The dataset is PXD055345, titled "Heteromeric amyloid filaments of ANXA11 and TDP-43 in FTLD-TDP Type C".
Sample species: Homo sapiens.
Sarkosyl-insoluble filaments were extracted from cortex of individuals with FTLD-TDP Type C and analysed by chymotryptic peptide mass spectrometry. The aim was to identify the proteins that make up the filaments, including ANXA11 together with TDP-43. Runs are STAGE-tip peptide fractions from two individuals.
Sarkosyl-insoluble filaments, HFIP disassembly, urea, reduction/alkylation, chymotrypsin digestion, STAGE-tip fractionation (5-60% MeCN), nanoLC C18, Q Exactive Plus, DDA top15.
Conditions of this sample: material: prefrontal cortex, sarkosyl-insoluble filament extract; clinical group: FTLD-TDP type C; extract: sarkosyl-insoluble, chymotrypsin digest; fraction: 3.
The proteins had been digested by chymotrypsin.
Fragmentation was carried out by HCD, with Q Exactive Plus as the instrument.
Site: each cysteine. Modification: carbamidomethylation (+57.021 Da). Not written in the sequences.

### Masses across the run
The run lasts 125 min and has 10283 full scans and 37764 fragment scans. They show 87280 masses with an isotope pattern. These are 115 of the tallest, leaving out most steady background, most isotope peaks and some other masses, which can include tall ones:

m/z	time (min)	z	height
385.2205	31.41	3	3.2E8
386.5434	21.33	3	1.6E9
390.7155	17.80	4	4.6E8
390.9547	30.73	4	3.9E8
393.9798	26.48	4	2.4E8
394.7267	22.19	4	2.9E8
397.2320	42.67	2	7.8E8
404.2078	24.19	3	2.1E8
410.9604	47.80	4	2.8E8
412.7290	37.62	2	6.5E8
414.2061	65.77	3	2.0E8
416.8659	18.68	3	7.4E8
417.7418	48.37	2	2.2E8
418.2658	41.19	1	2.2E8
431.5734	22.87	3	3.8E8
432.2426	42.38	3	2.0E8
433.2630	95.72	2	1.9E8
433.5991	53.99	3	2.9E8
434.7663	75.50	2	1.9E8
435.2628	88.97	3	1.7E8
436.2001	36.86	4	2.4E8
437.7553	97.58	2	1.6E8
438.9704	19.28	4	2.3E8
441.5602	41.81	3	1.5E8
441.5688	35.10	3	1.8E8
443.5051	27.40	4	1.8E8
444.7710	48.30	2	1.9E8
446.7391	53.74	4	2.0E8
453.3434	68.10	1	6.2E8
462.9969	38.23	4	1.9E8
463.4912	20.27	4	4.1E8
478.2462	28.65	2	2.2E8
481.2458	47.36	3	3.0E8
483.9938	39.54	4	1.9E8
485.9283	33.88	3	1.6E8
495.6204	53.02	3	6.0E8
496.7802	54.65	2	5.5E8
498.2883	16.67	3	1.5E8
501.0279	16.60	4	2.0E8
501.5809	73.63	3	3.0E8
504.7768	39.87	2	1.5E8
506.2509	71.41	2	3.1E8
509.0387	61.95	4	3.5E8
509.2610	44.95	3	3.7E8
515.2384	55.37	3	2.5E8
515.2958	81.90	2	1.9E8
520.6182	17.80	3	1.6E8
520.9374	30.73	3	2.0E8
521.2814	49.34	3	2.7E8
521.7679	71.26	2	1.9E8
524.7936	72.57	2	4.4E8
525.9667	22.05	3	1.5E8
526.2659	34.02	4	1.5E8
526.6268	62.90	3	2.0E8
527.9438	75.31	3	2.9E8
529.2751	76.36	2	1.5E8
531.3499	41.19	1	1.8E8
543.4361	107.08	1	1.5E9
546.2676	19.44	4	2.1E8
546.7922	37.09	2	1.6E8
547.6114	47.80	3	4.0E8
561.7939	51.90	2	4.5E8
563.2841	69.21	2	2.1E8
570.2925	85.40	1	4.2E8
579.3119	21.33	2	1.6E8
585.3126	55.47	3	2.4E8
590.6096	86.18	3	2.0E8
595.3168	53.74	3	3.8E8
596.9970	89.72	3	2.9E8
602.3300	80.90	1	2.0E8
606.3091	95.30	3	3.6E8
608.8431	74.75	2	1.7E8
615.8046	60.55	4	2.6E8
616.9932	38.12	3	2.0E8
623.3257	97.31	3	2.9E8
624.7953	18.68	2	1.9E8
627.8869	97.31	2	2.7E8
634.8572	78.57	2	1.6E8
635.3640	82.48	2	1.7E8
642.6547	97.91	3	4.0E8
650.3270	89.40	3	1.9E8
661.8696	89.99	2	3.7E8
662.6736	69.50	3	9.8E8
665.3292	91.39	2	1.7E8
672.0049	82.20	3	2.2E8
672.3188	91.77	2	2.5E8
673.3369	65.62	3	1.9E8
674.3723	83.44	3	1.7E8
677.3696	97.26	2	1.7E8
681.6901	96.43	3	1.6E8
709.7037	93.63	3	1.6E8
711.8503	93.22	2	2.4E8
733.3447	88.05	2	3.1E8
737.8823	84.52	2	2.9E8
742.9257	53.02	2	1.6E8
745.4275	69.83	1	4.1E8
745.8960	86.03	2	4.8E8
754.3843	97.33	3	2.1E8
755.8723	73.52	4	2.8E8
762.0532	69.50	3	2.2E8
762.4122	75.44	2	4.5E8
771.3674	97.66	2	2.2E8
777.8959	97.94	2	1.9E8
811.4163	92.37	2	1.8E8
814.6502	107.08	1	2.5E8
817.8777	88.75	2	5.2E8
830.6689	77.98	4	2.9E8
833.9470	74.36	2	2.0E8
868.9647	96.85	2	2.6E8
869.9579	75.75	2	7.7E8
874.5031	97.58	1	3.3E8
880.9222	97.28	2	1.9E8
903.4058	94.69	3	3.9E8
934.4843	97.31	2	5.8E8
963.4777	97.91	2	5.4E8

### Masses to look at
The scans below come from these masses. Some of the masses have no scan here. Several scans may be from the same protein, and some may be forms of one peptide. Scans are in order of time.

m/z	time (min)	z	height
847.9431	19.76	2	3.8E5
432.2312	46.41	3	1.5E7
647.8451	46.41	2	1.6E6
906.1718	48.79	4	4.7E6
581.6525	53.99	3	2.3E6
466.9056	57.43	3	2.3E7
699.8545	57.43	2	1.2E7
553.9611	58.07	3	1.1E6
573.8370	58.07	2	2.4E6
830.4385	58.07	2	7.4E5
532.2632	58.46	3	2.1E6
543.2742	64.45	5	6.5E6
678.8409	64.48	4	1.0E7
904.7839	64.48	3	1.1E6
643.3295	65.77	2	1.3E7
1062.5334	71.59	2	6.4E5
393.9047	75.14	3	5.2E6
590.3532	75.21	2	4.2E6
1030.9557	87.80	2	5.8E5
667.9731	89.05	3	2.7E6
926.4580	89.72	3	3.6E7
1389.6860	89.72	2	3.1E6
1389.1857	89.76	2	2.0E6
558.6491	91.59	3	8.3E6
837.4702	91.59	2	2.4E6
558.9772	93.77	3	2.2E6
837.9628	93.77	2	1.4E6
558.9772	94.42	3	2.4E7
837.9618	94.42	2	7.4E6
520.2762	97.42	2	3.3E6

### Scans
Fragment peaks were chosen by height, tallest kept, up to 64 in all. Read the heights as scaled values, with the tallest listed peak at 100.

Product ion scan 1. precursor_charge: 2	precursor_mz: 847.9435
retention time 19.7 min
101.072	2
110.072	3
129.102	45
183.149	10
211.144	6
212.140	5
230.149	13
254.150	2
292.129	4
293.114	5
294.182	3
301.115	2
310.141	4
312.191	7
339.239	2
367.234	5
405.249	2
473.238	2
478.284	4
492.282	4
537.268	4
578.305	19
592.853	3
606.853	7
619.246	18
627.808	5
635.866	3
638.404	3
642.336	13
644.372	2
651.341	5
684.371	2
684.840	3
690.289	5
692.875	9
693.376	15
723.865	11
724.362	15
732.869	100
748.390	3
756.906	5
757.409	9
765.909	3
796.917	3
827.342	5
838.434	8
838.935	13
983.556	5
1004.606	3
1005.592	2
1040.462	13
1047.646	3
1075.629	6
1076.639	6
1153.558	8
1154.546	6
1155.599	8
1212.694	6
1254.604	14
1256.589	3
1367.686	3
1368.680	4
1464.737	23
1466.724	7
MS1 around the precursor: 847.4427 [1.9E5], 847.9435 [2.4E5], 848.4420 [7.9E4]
Interpretation: TKPITIGRHAHGDQY isolated at M+1
How sure: 0.99
Next best: nothing close
From: Isocitrate dehydrogenase [NADP], mitochondrial (IDH2, P48735)
Explained peaks: imm Q 101.072 | imm H 110.072 | int(PI-CO) 183.149 | int(PI) 211.144 | b2-H2O 212.140 | b2 230.149 | y2-H2O 292.129 | y2-NH3 293.114 | int(PIT-H2O) 294.182 | int(GDQ) 301.115 | y2 310.141 | int(PIT) 312.191 | int(KPI) 339.239 | b11^2 606.853 | y5 619.246 | y11^2 627.808 | b13-NH3^2 684.371 | y6 690.289 | b13^2 692.875 | b13^2+i 693.376 | y13-H2O^2 723.865 | y13-NH3^2 724.362 | y13^2 732.869 | b14-NH3^2 748.390 | b14^2 756.906 | b14^2+i 757.409 | y14^2 796.917 | y7 827.342 | p-H2O^2 838.434 | p-NH3^2 838.935 | b9 1004.606 | y9 1040.462 | a10 1047.646 | b10 1075.629 | b10+i 1076.639 | y10 1153.558 | b11 1212.694 | y11 1254.604 | y12 1367.686 | y12+i 1368.680 | y13 1464.737

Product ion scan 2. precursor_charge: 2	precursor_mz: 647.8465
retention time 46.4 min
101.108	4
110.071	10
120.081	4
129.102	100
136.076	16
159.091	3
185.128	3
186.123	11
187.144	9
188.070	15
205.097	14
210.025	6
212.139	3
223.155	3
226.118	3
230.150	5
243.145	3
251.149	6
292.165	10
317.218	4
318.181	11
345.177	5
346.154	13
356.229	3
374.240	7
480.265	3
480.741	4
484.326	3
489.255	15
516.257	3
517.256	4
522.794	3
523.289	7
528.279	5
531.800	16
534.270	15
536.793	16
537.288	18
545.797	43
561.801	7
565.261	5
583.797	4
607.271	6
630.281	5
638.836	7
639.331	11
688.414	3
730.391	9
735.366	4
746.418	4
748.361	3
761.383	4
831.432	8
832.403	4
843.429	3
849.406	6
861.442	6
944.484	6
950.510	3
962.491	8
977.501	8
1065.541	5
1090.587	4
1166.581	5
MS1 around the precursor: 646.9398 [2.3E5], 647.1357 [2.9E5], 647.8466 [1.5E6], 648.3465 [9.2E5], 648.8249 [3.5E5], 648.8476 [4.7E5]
Interpretation: KTDFDKNKIW
How sure: 0.99
Next best: nothing close
From: Isocitrate dehydrogenase [NADP], mitochondrial (IDH2, P48735)
Explained peaks: a1 101.108 | imm F 120.081 | imm W 159.091 | y1 205.097 | b2-H2O 212.139 | b2 230.150 | y2 318.181 | b3 345.177 | int(NKI) 356.229 | b8-NH3^2 480.741 | int(KNKI) 484.326 | b8^2 489.255 | b9-H2O^2 536.793 | b9-NH3^2 537.288 | b9^2 545.797 | y9^2 583.797 | b5 607.271 | p-H2O^2 638.836 | p-NH3^2 639.331 | y5 688.414 | b6 735.366 | b7 849.406 | y7 950.510 | b8 977.501 | y8 1065.541 | b9 1090.587 | y9 1166.581

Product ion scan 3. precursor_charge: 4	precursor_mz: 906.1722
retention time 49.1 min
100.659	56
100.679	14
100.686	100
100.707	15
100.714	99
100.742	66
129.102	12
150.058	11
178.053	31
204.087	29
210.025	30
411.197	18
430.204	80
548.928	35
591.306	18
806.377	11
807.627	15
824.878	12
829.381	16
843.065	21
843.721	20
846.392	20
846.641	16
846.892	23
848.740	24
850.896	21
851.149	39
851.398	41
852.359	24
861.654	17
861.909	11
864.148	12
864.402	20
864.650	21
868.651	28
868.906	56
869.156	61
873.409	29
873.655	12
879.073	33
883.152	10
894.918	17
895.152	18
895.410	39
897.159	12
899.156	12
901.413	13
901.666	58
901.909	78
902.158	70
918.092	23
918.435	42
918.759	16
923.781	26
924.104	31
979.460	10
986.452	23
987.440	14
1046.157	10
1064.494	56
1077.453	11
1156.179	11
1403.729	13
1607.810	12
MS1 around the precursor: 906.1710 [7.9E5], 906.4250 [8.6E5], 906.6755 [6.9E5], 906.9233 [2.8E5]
Interpretation: unknown

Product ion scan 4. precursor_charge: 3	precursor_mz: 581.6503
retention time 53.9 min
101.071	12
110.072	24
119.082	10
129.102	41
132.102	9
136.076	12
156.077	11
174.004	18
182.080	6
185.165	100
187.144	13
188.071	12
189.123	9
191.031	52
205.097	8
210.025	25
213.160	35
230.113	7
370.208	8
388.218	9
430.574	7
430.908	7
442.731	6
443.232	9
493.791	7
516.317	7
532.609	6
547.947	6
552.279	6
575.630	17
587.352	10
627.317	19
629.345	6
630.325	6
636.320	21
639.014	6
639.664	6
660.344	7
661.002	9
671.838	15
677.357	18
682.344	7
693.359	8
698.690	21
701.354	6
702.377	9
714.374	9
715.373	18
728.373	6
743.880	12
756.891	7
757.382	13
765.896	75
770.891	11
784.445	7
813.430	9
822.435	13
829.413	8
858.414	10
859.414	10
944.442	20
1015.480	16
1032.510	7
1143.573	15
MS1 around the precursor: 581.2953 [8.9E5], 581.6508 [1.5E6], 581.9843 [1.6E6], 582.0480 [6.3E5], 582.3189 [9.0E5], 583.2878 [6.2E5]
Interpretation: VLTGDRISAQDAKQAGL
How sure: 0.99
Next best: nothing close
From: Enoyl-CoA hydratase, mitochondrial (ECHS1, P30084)
Explained peaks: imm Q 101.071 | y1 132.102 | a2 185.165 | y2 189.123 | b2 213.160 | y4-H2O 370.208 | y4 388.218 | y9-NH3^2 442.731 | y5 516.317 | y6 587.352 | y12^2 629.345 | y7 702.377 | y14^2 715.373 | y15-H2O^2 756.891 | y15-NH3^2 757.382 | y15^2 765.896 | y16-H2O^2 813.430 | y16^2 822.435

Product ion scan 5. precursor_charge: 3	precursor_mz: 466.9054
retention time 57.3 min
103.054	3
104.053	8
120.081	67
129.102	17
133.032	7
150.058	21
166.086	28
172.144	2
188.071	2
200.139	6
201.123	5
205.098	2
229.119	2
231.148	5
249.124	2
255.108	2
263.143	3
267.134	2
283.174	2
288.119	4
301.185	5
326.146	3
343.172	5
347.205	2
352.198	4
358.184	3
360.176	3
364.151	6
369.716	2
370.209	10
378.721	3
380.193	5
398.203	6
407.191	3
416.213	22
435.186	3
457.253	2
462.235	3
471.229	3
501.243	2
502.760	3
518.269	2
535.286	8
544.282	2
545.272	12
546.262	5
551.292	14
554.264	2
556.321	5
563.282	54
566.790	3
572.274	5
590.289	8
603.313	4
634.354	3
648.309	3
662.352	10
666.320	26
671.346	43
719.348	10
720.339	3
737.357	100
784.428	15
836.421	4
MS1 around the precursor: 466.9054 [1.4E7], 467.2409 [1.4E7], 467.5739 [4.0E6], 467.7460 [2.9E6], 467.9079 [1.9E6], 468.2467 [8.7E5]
Interpretation: KATDFVADRAGTF
How sure: 0.99
Next best: nothing close
From: Isocitrate dehydrogenase [NADP], mitochondrial (IDH2, P48735)
Explained peaks: imm F 120.081 | y1 166.086 | a2 172.144 | b2 200.139 | y2-H2O 249.124 | y2 267.134 | b3-H2O 283.174 | int(ATD) 288.119 | b3 301.185 | int(ADR) 343.172 | y7-H2O^2 360.176 | int(TDF) 364.151 | b4-H2O 398.203 | b4 416.213 | int(ATDF) 435.186 | b9^2 502.760 | a5 535.286 | b5-H2O 545.272 | y5 551.292 | b5 563.282 | b11^2 566.790 | a6 634.354 | y6-H2O 648.309 | b6 662.352 | y6 666.320 | y7-H2O 719.348 | y7 737.357 | y8 836.421

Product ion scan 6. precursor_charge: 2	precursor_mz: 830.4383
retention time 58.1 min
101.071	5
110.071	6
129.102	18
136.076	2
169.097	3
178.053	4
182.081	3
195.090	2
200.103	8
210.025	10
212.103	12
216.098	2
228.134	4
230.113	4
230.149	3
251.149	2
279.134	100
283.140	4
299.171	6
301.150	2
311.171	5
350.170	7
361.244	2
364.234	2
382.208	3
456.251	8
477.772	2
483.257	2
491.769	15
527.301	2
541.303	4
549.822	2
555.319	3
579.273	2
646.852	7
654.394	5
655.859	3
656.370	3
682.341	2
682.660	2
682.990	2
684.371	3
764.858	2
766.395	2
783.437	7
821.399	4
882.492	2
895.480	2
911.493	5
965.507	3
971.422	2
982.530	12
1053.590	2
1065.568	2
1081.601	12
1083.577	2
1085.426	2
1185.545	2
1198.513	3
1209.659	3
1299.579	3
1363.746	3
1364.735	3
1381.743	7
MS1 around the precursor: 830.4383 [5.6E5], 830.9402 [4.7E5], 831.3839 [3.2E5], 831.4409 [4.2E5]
Interpretation: AQVKQVEQAVQTAPY
How sure: 0.99
Next best: nothing close
From: Protein bassoon (BSN, Q9UPA5)
Explained peaks: imm Q 101.071 | imm Y 136.076 | int(AP) 169.097 | y1 182.081 | b2 200.103 | int(QT-H2O) 212.103 | int(QV) 228.134 | int(QT) 230.113 | y2 279.134 | int(QTA-H2O) 283.140 | b3 299.171 | int(QTA) 301.150 | y3 350.170 | b8^2 456.251 | b9-NH3^2 483.257 | b9^2 491.769 | b10^2 541.303 | b5 555.319 | y5 579.273 | b12-H2O^2 646.852 | b6 654.394 | b12^2 655.859 | b7 783.437 | b8 911.493 | b9-NH3 965.507 | b9 982.530 | b10 1081.601 | b11 1209.659 | b13 1381.743

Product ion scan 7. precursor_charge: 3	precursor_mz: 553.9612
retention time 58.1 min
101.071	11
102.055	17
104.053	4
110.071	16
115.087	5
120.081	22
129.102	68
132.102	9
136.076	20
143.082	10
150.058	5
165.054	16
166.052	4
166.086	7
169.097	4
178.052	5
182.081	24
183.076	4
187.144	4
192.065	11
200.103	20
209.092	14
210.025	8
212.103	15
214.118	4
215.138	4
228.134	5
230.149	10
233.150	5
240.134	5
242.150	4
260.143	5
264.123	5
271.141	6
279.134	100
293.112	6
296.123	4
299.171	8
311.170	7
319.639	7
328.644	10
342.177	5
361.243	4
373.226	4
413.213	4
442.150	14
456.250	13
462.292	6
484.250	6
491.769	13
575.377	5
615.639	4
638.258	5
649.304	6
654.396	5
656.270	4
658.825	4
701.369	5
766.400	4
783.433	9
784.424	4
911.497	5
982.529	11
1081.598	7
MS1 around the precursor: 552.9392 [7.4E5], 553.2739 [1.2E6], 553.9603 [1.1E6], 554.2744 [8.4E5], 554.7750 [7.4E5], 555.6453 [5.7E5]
Same neutral mass as scan 6, in a different charge state and at about the same time. Recurring here: that scan's b7, b8, b8^2, b9, b9^2, b10, y1 and y2.
Interpretation: AQVKQVEQAVQTAPY
How sure: 0.99
Next best: nothing close
From: Protein bassoon (BSN, Q9UPA5)
Explained peaks: imm Q 101.071 | imm E 102.055 | imm Y 136.076 | y1 182.081 | b2-NH3 183.076 | b2 200.103 | y2 279.134 | b3 299.171 | b8^2 456.250 | b9^2 491.769 | b6 654.396 | b7 783.433 | b8 911.497 | b9 982.529 | b10 1081.598

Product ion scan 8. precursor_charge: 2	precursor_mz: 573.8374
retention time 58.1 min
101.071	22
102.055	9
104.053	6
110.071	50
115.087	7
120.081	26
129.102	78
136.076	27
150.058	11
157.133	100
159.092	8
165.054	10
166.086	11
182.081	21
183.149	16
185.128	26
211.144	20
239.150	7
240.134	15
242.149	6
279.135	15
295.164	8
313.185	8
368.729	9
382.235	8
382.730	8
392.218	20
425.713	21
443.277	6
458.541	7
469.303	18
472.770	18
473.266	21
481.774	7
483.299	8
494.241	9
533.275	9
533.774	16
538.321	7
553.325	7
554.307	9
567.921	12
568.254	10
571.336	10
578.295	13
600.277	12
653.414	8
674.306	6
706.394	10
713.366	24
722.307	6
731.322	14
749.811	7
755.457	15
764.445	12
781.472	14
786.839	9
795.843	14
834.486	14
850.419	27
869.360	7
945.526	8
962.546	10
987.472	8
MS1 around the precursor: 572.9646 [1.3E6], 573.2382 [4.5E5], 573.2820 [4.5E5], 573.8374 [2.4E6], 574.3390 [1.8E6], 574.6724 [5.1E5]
Interpretation: AIQKKWPLY
How sure: 0.99
Next best: nothing close
From: Isocitrate dehydrogenase [NADP], mitochondrial (IDH2, P48735)
Explained peaks: imm Q 101.071 | imm Y 136.076 | a2 157.133 | imm W 159.092 | y1 182.081 | b2 185.128 | y2 295.164 | b3 313.185 | y3 392.218 | int(KKW) 443.277 | y7-NH3^2 473.266 | y7^2 481.774 | b8^2 483.299 | y8^2 538.321 | int(QKKW) 571.336 | y4 578.295 | y5 706.394 | b6 755.457 | y6 834.486 | y7-NH3 945.526 | y7 962.546

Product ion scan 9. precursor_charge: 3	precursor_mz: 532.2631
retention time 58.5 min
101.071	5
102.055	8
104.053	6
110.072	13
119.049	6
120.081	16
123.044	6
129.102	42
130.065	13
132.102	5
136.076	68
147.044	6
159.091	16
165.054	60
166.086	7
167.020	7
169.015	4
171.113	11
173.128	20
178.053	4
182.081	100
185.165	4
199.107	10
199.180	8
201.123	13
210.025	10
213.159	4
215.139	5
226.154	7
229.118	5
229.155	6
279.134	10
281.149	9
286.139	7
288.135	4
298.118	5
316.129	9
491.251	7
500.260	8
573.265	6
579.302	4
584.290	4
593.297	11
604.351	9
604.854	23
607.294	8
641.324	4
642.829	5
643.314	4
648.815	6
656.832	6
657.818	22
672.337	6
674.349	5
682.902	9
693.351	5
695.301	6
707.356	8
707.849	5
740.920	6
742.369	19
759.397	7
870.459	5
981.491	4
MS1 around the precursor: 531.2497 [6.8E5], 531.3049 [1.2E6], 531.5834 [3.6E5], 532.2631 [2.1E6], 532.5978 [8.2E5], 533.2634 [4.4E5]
Interpretation: TPKDGSGVKEWEVY
How sure: 0.99
Next best: nothing close
From: Isocitrate dehydrogenase [NADP], mitochondrial (IDH2, P48735)
Explained peaks: imm E 102.055 | imm Y 136.076 | imm W 159.091 | a2 171.113 | y1 182.081 | b2 199.107 | int(EV-CO) 201.123 | int(PK) 226.154 | int(EV) 229.118 | y2 281.149 | int(EW-CO) 288.135 | int(EW-H2O) 298.118 | int(EW) 316.129 | b10-H2O^2 491.251 | b10^2 500.260 | int(KEWE) 573.265 | b11-H2O^2 584.290 | b11^2 593.297 | b12-H2O^2 648.815 | b12^2 657.818 | b13^2 707.356 | b8 742.369 | b9 870.459 | b10-H2O 981.491

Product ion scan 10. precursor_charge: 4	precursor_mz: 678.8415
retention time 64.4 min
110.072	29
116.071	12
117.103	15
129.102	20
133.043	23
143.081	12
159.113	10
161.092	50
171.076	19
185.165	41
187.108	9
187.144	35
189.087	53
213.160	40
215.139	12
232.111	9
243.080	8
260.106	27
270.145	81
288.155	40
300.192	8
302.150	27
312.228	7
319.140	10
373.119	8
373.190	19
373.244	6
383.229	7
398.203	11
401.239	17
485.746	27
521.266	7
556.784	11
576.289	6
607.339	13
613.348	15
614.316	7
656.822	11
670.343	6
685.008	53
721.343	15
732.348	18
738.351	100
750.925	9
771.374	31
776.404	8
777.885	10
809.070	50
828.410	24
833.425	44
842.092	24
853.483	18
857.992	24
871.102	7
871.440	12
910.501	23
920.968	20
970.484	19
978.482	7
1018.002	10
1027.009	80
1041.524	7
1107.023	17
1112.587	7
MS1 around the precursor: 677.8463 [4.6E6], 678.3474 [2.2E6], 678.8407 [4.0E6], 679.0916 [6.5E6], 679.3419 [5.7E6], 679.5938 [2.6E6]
Interpretation: TSVLVCPDGKTIEAEAAHGTVTRHY
How sure: 0.99
Next best: nothing close
From: Isocitrate dehydrogenase [NADP], mitochondrial (IDH2, P48735)
Explained peaks: imm H 110.072 | imm C(cam) 133.043 | int(AA) 143.081 | int(SV-CO) 159.113 | a2 161.092 | b2-H2O 171.076 | int(VL-CO) 185.165 | int(SV) 187.108 | int(TI-CO) 187.144 | b2 189.087 | int(VL) 213.160 | int(TI) 215.139 | int(VC-CO) 232.111 | int(VC) 260.106 | b3-H2O 270.145 | b3 288.155 | int(SVL) 300.192 | int(VLV) 312.228 | y2 319.140 | int(CPD) 373.119 | int(LVC) 373.190 | a4 373.244 | b4-H2O 383.229 | int(PDGK) 398.203 | b4 401.239 | y8^2 485.746 | y9^2 521.266 | y10^2 556.784 | y4 576.289 | y17^3 614.316 | y12^2 656.822 | y19^3 685.008 | y13^2 721.343 | y20^3 738.351 | y21^3 771.374 | y6 776.404 | y14^2 777.885 | y22^3 809.070 | y15^2 828.410 | y7 833.425 | y23^3 842.092 | y24^3 871.102 | y24^3+i 871.440 | y17^2 920.968 | y8 970.484 | y18^2 978.482 | y19-H2O^2 1018.002 | y19^2 1027.009 | y9 1041.524 | y20^2 1107.023

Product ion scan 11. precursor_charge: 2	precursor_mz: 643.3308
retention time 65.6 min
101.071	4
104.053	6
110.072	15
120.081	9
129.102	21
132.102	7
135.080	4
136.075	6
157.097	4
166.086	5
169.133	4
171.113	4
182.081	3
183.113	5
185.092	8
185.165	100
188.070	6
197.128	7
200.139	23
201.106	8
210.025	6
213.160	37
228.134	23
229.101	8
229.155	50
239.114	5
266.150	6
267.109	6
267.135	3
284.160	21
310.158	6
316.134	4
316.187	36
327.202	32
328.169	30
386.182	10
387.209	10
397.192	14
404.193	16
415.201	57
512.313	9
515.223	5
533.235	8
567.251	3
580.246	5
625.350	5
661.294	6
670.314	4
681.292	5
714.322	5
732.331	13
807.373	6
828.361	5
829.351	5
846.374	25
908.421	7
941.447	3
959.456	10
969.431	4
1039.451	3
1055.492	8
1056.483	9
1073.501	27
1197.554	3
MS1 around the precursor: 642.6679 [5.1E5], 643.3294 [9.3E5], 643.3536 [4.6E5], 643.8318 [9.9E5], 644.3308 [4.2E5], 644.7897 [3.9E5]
Interpretation: VINLNAQEHTF
How sure: 0.99
Next best: nothing close
From: Protein bassoon (BSN, Q9UPA5)
Explained peaks: imm Q 101.071 | imm H 110.072 | imm F 120.081 | y1 166.086 | a2 185.165 | int(IN-CO) 200.139 | b2 213.160 | int(IN) 228.134 | int(HT) 239.114 | int(EH) 267.109 | y2 267.135 | b3 327.202 | y3-H2O 386.182 | y3 404.193 | y4-H2O 515.223 | y4 533.235 | y5 661.294 | y6-H2O 714.322 | y6 732.331 | y7-H2O 828.361 | y7-NH3 829.351 | y7 846.374 | y8-H2O 941.447 | y8 959.456 | y9-H2O 1055.492 | y9-NH3 1056.483 | y9 1073.501

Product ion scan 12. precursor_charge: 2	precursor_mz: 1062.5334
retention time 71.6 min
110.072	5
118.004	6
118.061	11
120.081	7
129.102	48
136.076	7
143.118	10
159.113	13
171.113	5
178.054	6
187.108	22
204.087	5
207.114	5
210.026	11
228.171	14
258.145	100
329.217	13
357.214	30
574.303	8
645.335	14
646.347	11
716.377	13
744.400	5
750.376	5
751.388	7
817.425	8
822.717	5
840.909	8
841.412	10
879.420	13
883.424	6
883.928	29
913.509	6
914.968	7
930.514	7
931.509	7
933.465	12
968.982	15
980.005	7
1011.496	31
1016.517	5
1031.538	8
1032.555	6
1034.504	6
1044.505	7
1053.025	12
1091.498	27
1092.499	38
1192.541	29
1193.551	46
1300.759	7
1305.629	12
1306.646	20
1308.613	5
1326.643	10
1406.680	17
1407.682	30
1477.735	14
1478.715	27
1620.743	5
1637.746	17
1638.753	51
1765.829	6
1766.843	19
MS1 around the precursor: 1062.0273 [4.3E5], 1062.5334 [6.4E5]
Interpretation: SVAVKCATITPDEARVEEF isolated at M+2
How sure: 0.99
Next best: nothing close
From: Isocitrate dehydrogenase [NADP], mitochondrial (IDH2, P48735)
Explained peaks: imm F 120.081 | a2 159.113 | b2 187.108 | b3 258.145 | a4 329.217 | b4 357.214 | b6 645.335 | b7 716.377 | y6 750.376 | b8 817.425 | y7 879.420 | y15^2 883.424 | y15^2+i 883.928 | b9 930.514 | p-NH3^2 1053.025 | y9 1091.498 | y9+i 1092.499 | y10 1192.541 | y10+i 1193.551 | y11 1305.629 | y12 1406.680 | y12+i 1407.682 | y14 1637.746 | y14+i 1638.753 | y15 1765.829 | y15+i 1766.843

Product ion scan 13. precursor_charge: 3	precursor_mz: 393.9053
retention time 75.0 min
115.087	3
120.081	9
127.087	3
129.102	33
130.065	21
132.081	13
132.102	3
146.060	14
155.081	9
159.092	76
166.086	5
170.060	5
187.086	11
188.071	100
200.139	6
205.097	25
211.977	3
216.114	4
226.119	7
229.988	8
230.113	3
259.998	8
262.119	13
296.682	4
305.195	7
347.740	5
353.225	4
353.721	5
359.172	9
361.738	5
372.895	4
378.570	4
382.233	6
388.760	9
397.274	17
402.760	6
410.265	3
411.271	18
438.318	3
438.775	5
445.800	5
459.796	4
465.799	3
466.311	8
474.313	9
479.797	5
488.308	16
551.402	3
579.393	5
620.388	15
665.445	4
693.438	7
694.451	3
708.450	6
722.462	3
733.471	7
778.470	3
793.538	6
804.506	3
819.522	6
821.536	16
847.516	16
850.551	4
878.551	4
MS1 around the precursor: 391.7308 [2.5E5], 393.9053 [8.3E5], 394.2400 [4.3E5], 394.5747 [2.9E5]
Interpretation: KNIPRLVPGW
How sure: 0.99
Next best: nothing close
From: Isocitrate dehydrogenase [NADP], mitochondrial (IDH2, P48735)
Explained peaks: imm W 159.092 | y1-H2O 187.086 | y1 205.097 | b2-NH3 226.119 | y2 262.119 | b5-NH3^2 296.682 | b5^2 305.195 | b6-NH3^2 353.225 | y3 359.172 | b6^2 361.738 | b7-NH3^2 402.760 | b7^2 411.271 | b8^2 459.796 | int(PRLV) 466.311 | b9-NH3^2 479.797 | b9^2 488.308 | int(PRLVPG) 620.388 | b6 722.462 | a7 793.538 | b7-NH3 804.506 | b7 821.536

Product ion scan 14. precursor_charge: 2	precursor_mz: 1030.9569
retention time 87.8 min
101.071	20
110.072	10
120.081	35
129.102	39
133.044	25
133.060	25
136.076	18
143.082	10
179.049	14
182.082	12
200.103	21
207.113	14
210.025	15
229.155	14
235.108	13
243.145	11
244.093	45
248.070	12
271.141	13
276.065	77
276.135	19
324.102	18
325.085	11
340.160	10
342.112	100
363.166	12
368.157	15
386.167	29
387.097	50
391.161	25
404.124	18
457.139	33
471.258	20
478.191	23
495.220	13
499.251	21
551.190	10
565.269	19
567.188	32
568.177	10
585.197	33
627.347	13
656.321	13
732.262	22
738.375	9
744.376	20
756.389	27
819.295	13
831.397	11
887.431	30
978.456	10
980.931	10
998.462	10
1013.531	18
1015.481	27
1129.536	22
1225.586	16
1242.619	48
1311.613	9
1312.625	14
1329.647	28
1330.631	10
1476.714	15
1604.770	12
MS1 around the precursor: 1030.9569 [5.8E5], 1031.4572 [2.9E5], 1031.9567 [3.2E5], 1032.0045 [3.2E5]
Interpretation: AAGADIKEMQNLSFQDCY
How sure: 0.99
Next best: nothing close
From: Enoyl-CoA hydratase, mitochondrial (ECHS1, P30084)
Explained peaks: imm Q 101.071 | imm F 120.081 | imm C(cam) 133.044 | imm Y 136.076 | b2 143.082 | y1 182.082 | b3 200.103 | int(SF-CO) 207.113 | int(SF) 235.108 | a4 243.145 | int(QD) 244.093 | int(DC-CO) 248.070 | b4 271.141 | int(DC) 276.065 | int(FQ) 276.135 | y2-H2O 324.102 | y2 342.112 | int(SFQ) 363.166 | b5-H2O 368.157 | b5 386.167 | int(FQD) 391.161 | int(QDC) 404.124 | y3 457.139 | a6 471.258 | int(SFQD) 478.191 | b6 499.251 | int(FQDC) 551.190 | b11^2 565.269 | y4-H2O 567.188 | y4 585.197 | b7 627.347 | b13-H2O^2 656.321 | y5 732.262 | b8-H2O 738.375 | b8 756.389 | y6 819.295 | b9 887.431 | b10-NH3 998.462 | b10 1015.481 | b11 1129.536 | b12-NH3 1225.586 | b12 1242.619 | b13-NH3 1312.625 | b13 1329.647 | b14 1476.714 | b15 1604.770

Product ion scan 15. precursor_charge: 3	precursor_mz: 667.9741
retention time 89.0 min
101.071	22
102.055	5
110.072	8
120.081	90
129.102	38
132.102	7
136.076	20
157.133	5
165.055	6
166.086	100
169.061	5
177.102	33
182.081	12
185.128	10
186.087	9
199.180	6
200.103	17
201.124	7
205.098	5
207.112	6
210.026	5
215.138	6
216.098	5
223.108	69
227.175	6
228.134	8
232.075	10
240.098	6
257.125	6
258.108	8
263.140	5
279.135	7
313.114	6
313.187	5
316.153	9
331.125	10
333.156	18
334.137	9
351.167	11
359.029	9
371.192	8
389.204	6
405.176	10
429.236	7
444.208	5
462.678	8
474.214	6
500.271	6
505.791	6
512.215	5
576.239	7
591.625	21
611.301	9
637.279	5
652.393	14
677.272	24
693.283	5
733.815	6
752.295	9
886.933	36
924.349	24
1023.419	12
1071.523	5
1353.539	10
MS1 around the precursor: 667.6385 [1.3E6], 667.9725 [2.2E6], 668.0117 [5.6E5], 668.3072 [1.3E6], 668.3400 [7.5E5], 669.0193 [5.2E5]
Interpretation: ACKNYDGDVQSDILAQGF isolated at M+1
How sure: 0.99
Next best: nothing close
From: Isocitrate dehydrogenase [NADP], mitochondrial (IDH2, P48735)
Explained peaks: imm Q 101.071 | imm F 120.081 | imm Y 136.076 | int(LA-CO) 157.133 | y1 166.086 | int(LA) 185.128 | int(QG) 186.087 | int(IL-CO) 199.180 | int(AQ) 200.103 | y2-H2O 205.098 | int(QS) 216.098 | y2 223.108 | int(IL) 227.175 | int(VQ) 228.134 | b2 232.075 | int(AQG) 257.125 | int(QSD-H2O) 313.114 | int(LAQ) 313.187 | int(QSD) 331.125 | y3-H2O 333.156 | y3-NH3 334.137 | y3 351.167 | y4-NH3 405.176 | int(SDIL) 429.236 | int(QSDI) 444.208 | b8^2 462.678 | b4 474.214 | b9^2 512.215 | b10^2 576.239 | b5 637.279 | b12^2 677.272 | b13^2 733.815 | b8 924.349 | b9 1023.419 | b12 1353.539

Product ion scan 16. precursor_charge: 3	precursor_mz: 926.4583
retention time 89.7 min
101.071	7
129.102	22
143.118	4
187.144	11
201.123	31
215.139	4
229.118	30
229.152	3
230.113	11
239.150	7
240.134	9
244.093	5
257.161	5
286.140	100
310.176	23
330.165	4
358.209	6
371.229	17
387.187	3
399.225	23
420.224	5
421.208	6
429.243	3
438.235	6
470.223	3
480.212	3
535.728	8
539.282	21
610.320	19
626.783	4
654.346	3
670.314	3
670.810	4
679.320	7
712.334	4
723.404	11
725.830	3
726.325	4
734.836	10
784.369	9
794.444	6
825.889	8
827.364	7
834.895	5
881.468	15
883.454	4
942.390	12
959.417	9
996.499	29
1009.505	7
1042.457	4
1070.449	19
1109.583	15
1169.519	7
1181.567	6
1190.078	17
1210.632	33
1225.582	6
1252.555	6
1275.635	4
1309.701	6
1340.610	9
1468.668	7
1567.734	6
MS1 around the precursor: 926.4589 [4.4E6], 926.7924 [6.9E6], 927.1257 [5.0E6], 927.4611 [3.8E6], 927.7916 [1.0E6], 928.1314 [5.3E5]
Interpretation: DLGLPNRDQTDDQVTIDSALATQKY
How sure: 0.99
Next best: nothing close
From: Isocitrate dehydrogenase [NADP], mitochondrial (IDH2, P48735)
Explained peaks: imm Q 101.071 | int(TI-CO) 187.144 | a2 201.123 | int(TI) 215.139 | b2 229.118 | int(QT) 230.113 | int(DQ) 244.093 | int(QK) 257.161 | b3 286.140 | y2 310.176 | int(TID) 330.165 | int(TQK) 358.209 | a4 371.229 | int(IDSA) 387.187 | b4 399.225 | y3-H2O 420.224 | y3-NH3 421.208 | int(ATQK) 429.243 | y3 438.235 | y4 539.282 | b6 610.320 | b12^2 670.810 | int(PNRDQT) 712.334 | y6 723.404 | b13-H2O^2 725.830 | b13-NH3^2 726.325 | b13^2 734.836 | b14^2 784.369 | y7 794.444 | b15-H2O^2 825.889 | b15^2 834.895 | y8 881.468 | y9 996.499 | b9 1009.505 | y10 1109.583 | y21-NH3^2 1181.567 | y21^2 1190.078 | y11 1210.632 | b11 1225.582 | y12 1309.701 | b12 1340.610 | b13 1468.668 | b14 1567.734

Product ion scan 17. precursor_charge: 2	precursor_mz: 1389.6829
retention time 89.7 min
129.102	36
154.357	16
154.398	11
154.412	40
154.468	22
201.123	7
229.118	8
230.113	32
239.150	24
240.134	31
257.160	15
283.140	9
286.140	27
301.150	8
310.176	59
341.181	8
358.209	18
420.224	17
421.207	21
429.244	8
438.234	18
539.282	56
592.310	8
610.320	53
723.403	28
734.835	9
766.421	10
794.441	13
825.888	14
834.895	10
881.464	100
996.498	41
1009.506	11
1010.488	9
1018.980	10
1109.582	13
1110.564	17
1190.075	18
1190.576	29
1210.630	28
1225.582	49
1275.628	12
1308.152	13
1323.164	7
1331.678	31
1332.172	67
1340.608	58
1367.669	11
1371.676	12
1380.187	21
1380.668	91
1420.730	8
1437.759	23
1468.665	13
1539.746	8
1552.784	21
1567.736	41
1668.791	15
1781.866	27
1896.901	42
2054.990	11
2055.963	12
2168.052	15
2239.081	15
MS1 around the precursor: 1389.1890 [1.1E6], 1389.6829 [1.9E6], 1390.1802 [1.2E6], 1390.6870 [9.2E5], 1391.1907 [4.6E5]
Interpretation: DLGLPNRDQTDDQVTIDSALATQKY isolated at M+1
How sure: 0.98
Next best: nothing close
From: Isocitrate dehydrogenase [NADP], mitochondrial (IDH2, P48735)
Explained peaks: a2 201.123 | b2 229.118 | int(QT) 230.113 | int(QK) 257.160 | int(ATQ-H2O) 283.140 | b3 286.140 | int(ATQ) 301.150 | y2 310.176 | int(TQK) 358.209 | y3-H2O 420.224 | y3-NH3 421.207 | int(ATQK) 429.244 | y3 438.234 | y4 539.282 | b6-H2O 592.310 | b6 610.320 | y6 723.403 | b13^2 734.835 | b7 766.421 | y7 794.441 | b15-H2O^2 825.888 | b15^2 834.895 | y9 996.498 | b9 1009.506 | b19-H2O^2 1018.980 | y10 1109.582 | b10 1110.564 | y21^2 1190.075 | y21^2+i 1190.576 | y11 1210.630 | b11 1225.582 | y24-NH3^2 1323.164 | y24^2 1331.678 | y24^2+i 1332.172 | b12 1340.608 | p-H2O^2 1380.187 | p-NH3^2 1380.668 | y13-NH3 1420.730 | y13 1437.759 | b13 1468.665 | a14 1539.746 | y14 1552.784 | b14 1567.736 | b15 1668.791 | b16 1781.866 | b17 1896.901 | b20 2168.052 | b21 2239.081

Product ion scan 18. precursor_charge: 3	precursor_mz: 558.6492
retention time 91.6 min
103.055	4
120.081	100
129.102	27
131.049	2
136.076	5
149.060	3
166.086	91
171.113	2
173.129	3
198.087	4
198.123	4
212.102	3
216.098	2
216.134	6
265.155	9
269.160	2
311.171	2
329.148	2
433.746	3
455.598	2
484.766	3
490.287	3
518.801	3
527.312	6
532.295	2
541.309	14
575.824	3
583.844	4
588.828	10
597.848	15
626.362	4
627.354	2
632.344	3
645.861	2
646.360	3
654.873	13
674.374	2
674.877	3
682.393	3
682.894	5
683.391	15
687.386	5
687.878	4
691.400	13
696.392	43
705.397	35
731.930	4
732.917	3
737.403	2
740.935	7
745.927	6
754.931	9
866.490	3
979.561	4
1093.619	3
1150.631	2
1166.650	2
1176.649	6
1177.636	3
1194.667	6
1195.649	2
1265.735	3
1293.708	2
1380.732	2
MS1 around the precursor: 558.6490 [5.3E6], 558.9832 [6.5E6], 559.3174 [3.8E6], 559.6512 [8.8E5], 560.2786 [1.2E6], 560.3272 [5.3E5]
Interpretation: KSPNGTIRNILGGTVF
How sure: 0.99
Next best: nothing close
From: Isocitrate dehydrogenase [NADP], mitochondrial (IDH2, P48735) (or a close relative)
Explained peaks: imm F 120.081 | y1 166.086 | int(LG) 171.113 | int(GGT-H2O) 198.087 | b2-H2O 198.123 | int(PN) 212.102 | int(GGT) 216.098 | b2 216.134 | y2 265.155 | b9^2 484.766 | b10^2 541.309 | b11^2 597.848 | b12^2 626.362 | b13-H2O^2 645.861 | b13-NH3^2 646.360 | b13^2 654.873 | b14-H2O^2 696.392 | b14^2 705.397 | b15-H2O^2 745.927 | b15^2 754.931

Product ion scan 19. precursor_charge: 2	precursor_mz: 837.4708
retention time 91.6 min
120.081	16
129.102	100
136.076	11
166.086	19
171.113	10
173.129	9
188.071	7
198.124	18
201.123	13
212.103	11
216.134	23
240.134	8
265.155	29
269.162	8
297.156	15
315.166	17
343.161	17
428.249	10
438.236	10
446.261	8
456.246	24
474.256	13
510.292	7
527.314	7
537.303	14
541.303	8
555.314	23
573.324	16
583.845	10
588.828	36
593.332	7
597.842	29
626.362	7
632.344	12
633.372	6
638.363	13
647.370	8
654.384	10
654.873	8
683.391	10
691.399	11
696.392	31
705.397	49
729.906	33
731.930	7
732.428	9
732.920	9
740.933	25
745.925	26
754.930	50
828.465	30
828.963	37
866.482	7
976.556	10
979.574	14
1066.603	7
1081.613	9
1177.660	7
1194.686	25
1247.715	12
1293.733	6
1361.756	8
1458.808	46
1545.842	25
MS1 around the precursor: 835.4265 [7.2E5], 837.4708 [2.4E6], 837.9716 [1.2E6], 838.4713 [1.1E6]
Same neutral mass as scan 18, at another charge and at about the same time. Shared peaks include that scan's b2, b12^2, b13^2, b14^2, b15^2, y1 and y2.
Interpretation: KSPNGTIRNILGGTVF
How sure: 0.99
Next best: nothing close
From: Isocitrate dehydrogenase [NADP], mitochondrial (IDH2, P48735) (or a close relative)
Explained peaks: imm F 120.081 | y1 166.086 | int(LG) 171.113 | int(TV-CO) 173.129 | b2-H2O 198.124 | int(TV) 201.123 | int(PN) 212.103 | b2 216.134 | y2 265.155 | int(GGTV) 315.166 | y6 593.332 | b12^2 626.362 | b13^2 654.873 | b14-H2O^2 696.392 | b14^2 705.397 | y14^2 729.906 | b15-H2O^2 745.925 | b15^2 754.930 | p-H2O^2 828.465 | p-NH3^2 828.963 | y9 976.556 | b10 1081.613 | b11-NH3 1177.660 | b11 1194.686 | y12 1247.715 | y13 1361.756 | y14 1458.808 | y15 1545.842

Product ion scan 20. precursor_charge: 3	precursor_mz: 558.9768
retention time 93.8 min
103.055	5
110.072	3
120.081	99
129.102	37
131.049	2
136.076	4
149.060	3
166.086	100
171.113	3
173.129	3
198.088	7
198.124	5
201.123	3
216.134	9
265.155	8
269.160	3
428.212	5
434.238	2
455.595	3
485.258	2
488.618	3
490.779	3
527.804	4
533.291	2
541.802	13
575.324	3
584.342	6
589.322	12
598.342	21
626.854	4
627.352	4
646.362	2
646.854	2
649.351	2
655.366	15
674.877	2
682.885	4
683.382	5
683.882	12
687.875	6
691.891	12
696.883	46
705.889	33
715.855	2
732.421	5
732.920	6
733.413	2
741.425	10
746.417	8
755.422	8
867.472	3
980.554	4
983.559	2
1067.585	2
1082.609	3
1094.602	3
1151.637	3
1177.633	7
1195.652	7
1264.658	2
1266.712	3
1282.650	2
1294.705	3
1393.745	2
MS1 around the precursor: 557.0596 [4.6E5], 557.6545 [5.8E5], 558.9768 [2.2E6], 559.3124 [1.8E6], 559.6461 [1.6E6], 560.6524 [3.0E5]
Against scan 19, this peptide measures about 0.98 Da heavier. Recurring here: that scan's b2, y1 and y2. Moved by the same mass, divided by the ion's charge: that scan's b12^2 to 626.854, b13^2 to 655.366, b14^2 to 705.889, b15^2 to 755.422.
Interpretation: KSPN[+0.9840]GTIRNILGGTVF
How sure: 0.95
Next best: nothing close
From: Isocitrate dehydrogenase [NADP], mitochondrial (IDH2, P48735) (or a close relative)
Explained peaks: imm F 120.081 | y1 166.086 | int(LG) 171.113 | int(TV-CO) 173.129 | b2-H2O 198.124 | int(TV) 201.123 | b2 216.134 | y2 265.155 | b4 428.212 | b9^2 485.258 | b10-NH3^2 533.291 | b10^2 541.802 | y6-H2O 575.324 | b11^2 598.342 | b12^2 626.854 | b12^2+i 627.352 | b13-H2O^2 646.362 | b13-NH3^2 646.854 | b13^2 655.366 | b14-H2O^2 696.883 | b14^2 705.889 | b15-H2O^2 746.417 | b15^2 755.422 | b14-NH3 1393.745

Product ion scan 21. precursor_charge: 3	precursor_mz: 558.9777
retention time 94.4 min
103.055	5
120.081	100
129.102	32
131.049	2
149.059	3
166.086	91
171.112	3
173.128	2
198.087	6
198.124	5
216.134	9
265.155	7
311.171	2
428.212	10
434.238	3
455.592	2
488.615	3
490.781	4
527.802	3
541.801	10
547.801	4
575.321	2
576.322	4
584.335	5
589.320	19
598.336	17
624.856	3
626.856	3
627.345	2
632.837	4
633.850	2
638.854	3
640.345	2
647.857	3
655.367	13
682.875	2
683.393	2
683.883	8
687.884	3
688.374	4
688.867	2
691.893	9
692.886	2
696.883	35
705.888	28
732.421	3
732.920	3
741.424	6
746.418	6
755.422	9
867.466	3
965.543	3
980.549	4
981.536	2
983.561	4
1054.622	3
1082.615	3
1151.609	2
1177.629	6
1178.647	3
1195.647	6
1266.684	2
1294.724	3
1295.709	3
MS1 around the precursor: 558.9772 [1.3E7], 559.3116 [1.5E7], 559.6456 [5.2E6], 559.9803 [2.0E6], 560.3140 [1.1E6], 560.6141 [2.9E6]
Same precursor as scan 20. The peaks in common include scan 20's b4, b10^2, b12^2, b13^2, b14^2, b15^2, y1 and y2.
Interpretation: KSPN[+0.9840]GTIRNILGGTVF
How sure: 0.95
Next best: nothing close
From: Isocitrate dehydrogenase [NADP], mitochondrial (IDH2, P48735) (or a close relative)
Explained peaks: imm F 120.081 | y1 166.086 | int(LG) 171.112 | b2-H2O 198.124 | b2 216.134 | y2 265.155 | b4 428.212 | b10^2 541.801 | y6-H2O 575.321 | b12^2 626.856 | int(PN[+0.9840]GTIR) 640.345 | b13^2 655.367 | b14-H2O^2 696.883 | b14^2 705.888 | b15-H2O^2 746.418 | b15^2 755.422 | b11-NH3 1178.647

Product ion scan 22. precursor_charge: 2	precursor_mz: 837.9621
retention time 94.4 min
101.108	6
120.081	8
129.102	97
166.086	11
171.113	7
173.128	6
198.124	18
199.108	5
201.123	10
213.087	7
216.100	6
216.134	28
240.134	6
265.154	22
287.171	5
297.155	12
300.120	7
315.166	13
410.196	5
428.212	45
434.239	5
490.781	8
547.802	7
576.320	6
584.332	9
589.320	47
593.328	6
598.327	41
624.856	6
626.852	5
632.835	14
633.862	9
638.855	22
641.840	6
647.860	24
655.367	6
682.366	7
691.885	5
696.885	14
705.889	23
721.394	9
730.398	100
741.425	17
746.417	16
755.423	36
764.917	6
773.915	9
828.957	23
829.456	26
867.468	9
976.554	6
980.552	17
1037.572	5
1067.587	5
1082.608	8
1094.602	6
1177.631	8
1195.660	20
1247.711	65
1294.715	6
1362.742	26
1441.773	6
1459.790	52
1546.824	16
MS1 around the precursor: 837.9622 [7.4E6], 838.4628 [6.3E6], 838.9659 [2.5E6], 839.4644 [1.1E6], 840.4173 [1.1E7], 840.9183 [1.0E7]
The same neutral mass as scan 20, at another charge. Recurring here: scan 20's b2, b4, b12^2, b13^2, b14^2, b15^2, y1 and y2.
Interpretation: KSPN[+0.9840]GTIRNILGGTVF
How sure: 0.99
Next best: nothing close
From: Isocitrate dehydrogenase [NADP], mitochondrial (IDH2, P48735) (or a close relative)
Explained peaks: a1 101.108 | imm F 120.081 | y1 166.086 | int(LG) 171.113 | int(TV-CO) 173.128 | b2-H2O 198.124 | b2-NH3 199.108 | int(TV) 201.123 | int(PN[+0.9840]) 213.087 | b2 216.134 | y2 265.154 | int(SPN[+0.9840]) 300.120 | int(GGTV) 315.166 | b4 428.212 | y6 593.328 | b12^2 626.852 | b13^2 655.367 | b14-H2O^2 696.885 | b14^2 705.889 | y14-H2O^2 721.394 | y14^2 730.398 | b15-H2O^2 746.417 | b15^2 755.423 | y15-H2O^2 764.917 | y15^2 773.915 | p-H2O^2 828.957 | p-NH3^2 829.456 | y9 976.554 | y12 1247.711 | y13 1362.742 | y14-H2O 1441.773 | y14 1459.790 | y15 1546.824

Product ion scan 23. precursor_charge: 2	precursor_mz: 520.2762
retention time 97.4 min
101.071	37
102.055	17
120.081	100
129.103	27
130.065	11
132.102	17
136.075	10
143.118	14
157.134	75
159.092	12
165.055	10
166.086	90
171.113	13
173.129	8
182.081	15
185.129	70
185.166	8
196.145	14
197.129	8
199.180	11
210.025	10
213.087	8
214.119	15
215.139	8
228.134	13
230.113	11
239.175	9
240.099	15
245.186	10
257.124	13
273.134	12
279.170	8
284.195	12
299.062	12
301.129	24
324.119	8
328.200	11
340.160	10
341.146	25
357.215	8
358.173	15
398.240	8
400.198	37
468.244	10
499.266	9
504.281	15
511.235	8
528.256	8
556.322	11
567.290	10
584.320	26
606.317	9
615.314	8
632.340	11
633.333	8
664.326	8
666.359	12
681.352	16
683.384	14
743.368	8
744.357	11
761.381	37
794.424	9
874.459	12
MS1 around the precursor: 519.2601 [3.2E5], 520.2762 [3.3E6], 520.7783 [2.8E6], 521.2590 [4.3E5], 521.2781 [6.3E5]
Interpretation: KDIFQEIF
How sure: 0.99
Next best: nothing close
From: Isocitrate dehydrogenase [NADP], mitochondrial (IDH2, P48735)
Explained peaks: imm Q 101.071 | imm E 102.055 | imm F 120.081 | y1 166.086 | y2 279.170 | b3 357.215 | b4 504.281 | b5-NH3 615.314 | b5 632.340 | b6-H2O 743.368 | b6-NH3 744.357 | b6 761.381 | b7 874.459

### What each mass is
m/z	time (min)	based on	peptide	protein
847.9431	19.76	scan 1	TKPITIGRHAHGDQY isolated at M+1	IDH2
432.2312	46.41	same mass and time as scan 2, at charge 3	KTDFDKNKIW	IDH2
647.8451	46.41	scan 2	KTDFDKNKIW	IDH2
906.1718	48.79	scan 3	no label	-
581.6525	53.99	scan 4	VLTGDRISAQDAKQAGL	ECHS1
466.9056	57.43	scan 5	KATDFVADRAGTF	IDH2
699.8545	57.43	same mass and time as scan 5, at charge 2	KATDFVADRAGTF	IDH2
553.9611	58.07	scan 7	AQVKQVEQAVQTAPY	BSN
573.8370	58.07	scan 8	AIQKKWPLY	IDH2
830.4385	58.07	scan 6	AQVKQVEQAVQTAPY	BSN
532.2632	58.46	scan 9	TPKDGSGVKEWEVY	IDH2
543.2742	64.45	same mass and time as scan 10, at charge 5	TSVLVCPDGKTIEAEAAHGTVTRHY	IDH2
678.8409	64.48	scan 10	TSVLVCPDGKTIEAEAAHGTVTRHY	IDH2
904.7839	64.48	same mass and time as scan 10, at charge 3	TSVLVCPDGKTIEAEAAHGTVTRHY	IDH2
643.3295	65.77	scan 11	VINLNAQEHTF	BSN
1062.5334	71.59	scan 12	SVAVKCATITPDEARVEEF isolated at M+2	IDH2
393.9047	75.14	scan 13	KNIPRLVPGW	IDH2
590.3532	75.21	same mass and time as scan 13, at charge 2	KNIPRLVPGW	IDH2
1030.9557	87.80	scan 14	AAGADIKEMQNLSFQDCY	ECHS1
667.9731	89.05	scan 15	ACKNYDGDVQSDILAQGF isolated at M+1	IDH2
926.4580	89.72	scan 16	DLGLPNRDQTDDQVTIDSALATQKY	IDH2
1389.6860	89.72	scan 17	DLGLPNRDQTDDQVTIDSALATQKY isolated at M+1	IDH2
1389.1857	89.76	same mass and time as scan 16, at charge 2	DLGLPNRDQTDDQVTIDSALATQKY	IDH2
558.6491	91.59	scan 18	KSPNGTIRNILGGTVF	IDH2 (or a close relative)
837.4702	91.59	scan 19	KSPNGTIRNILGGTVF	IDH2 (or a close relative)
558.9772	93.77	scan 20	KSPN[+0.9840]GTIRNILGGTVF	IDH2 (or a close relative)
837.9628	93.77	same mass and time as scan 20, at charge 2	KSPN[+0.9840]GTIRNILGGTVF	IDH2 (or a close relative)
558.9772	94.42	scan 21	KSPN[+0.9840]GTIRNILGGTVF	IDH2 (or a close relative)
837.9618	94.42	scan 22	KSPN[+0.9840]GTIRNILGGTVF	IDH2 (or a close relative)
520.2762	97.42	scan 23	KDIFQEIF	IDH2

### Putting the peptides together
- Scans 1, 2, 5, 8, 9, 10, 12, 13, 15, 16, 17, 18, 19, 20, 21, 22 and 23: 12 peptides of Isocitrate dehydrogenase [NADP], mitochondrial (IDH2, P48735). These scans cover residues 83-126, 133-148, 155-192, 197-210, 239-247, 263-270, 275-284, 307-324 and 331-355 of its 452 residues. 1 of the peptides could also come from a close relative.
- Scans 4 and 14: 2 peptides of Enoyl-CoA hydratase, mitochondrial (ECHS1, P30084). These scans cover residues 95-112 and 192-208 of its 290 residues.
- Scans 6, 7 and 11: 2 peptides of Protein bassoon (BSN, Q9UPA5). These scans cover residues 1715-1725 and 1772-1786 of its 3926 residues.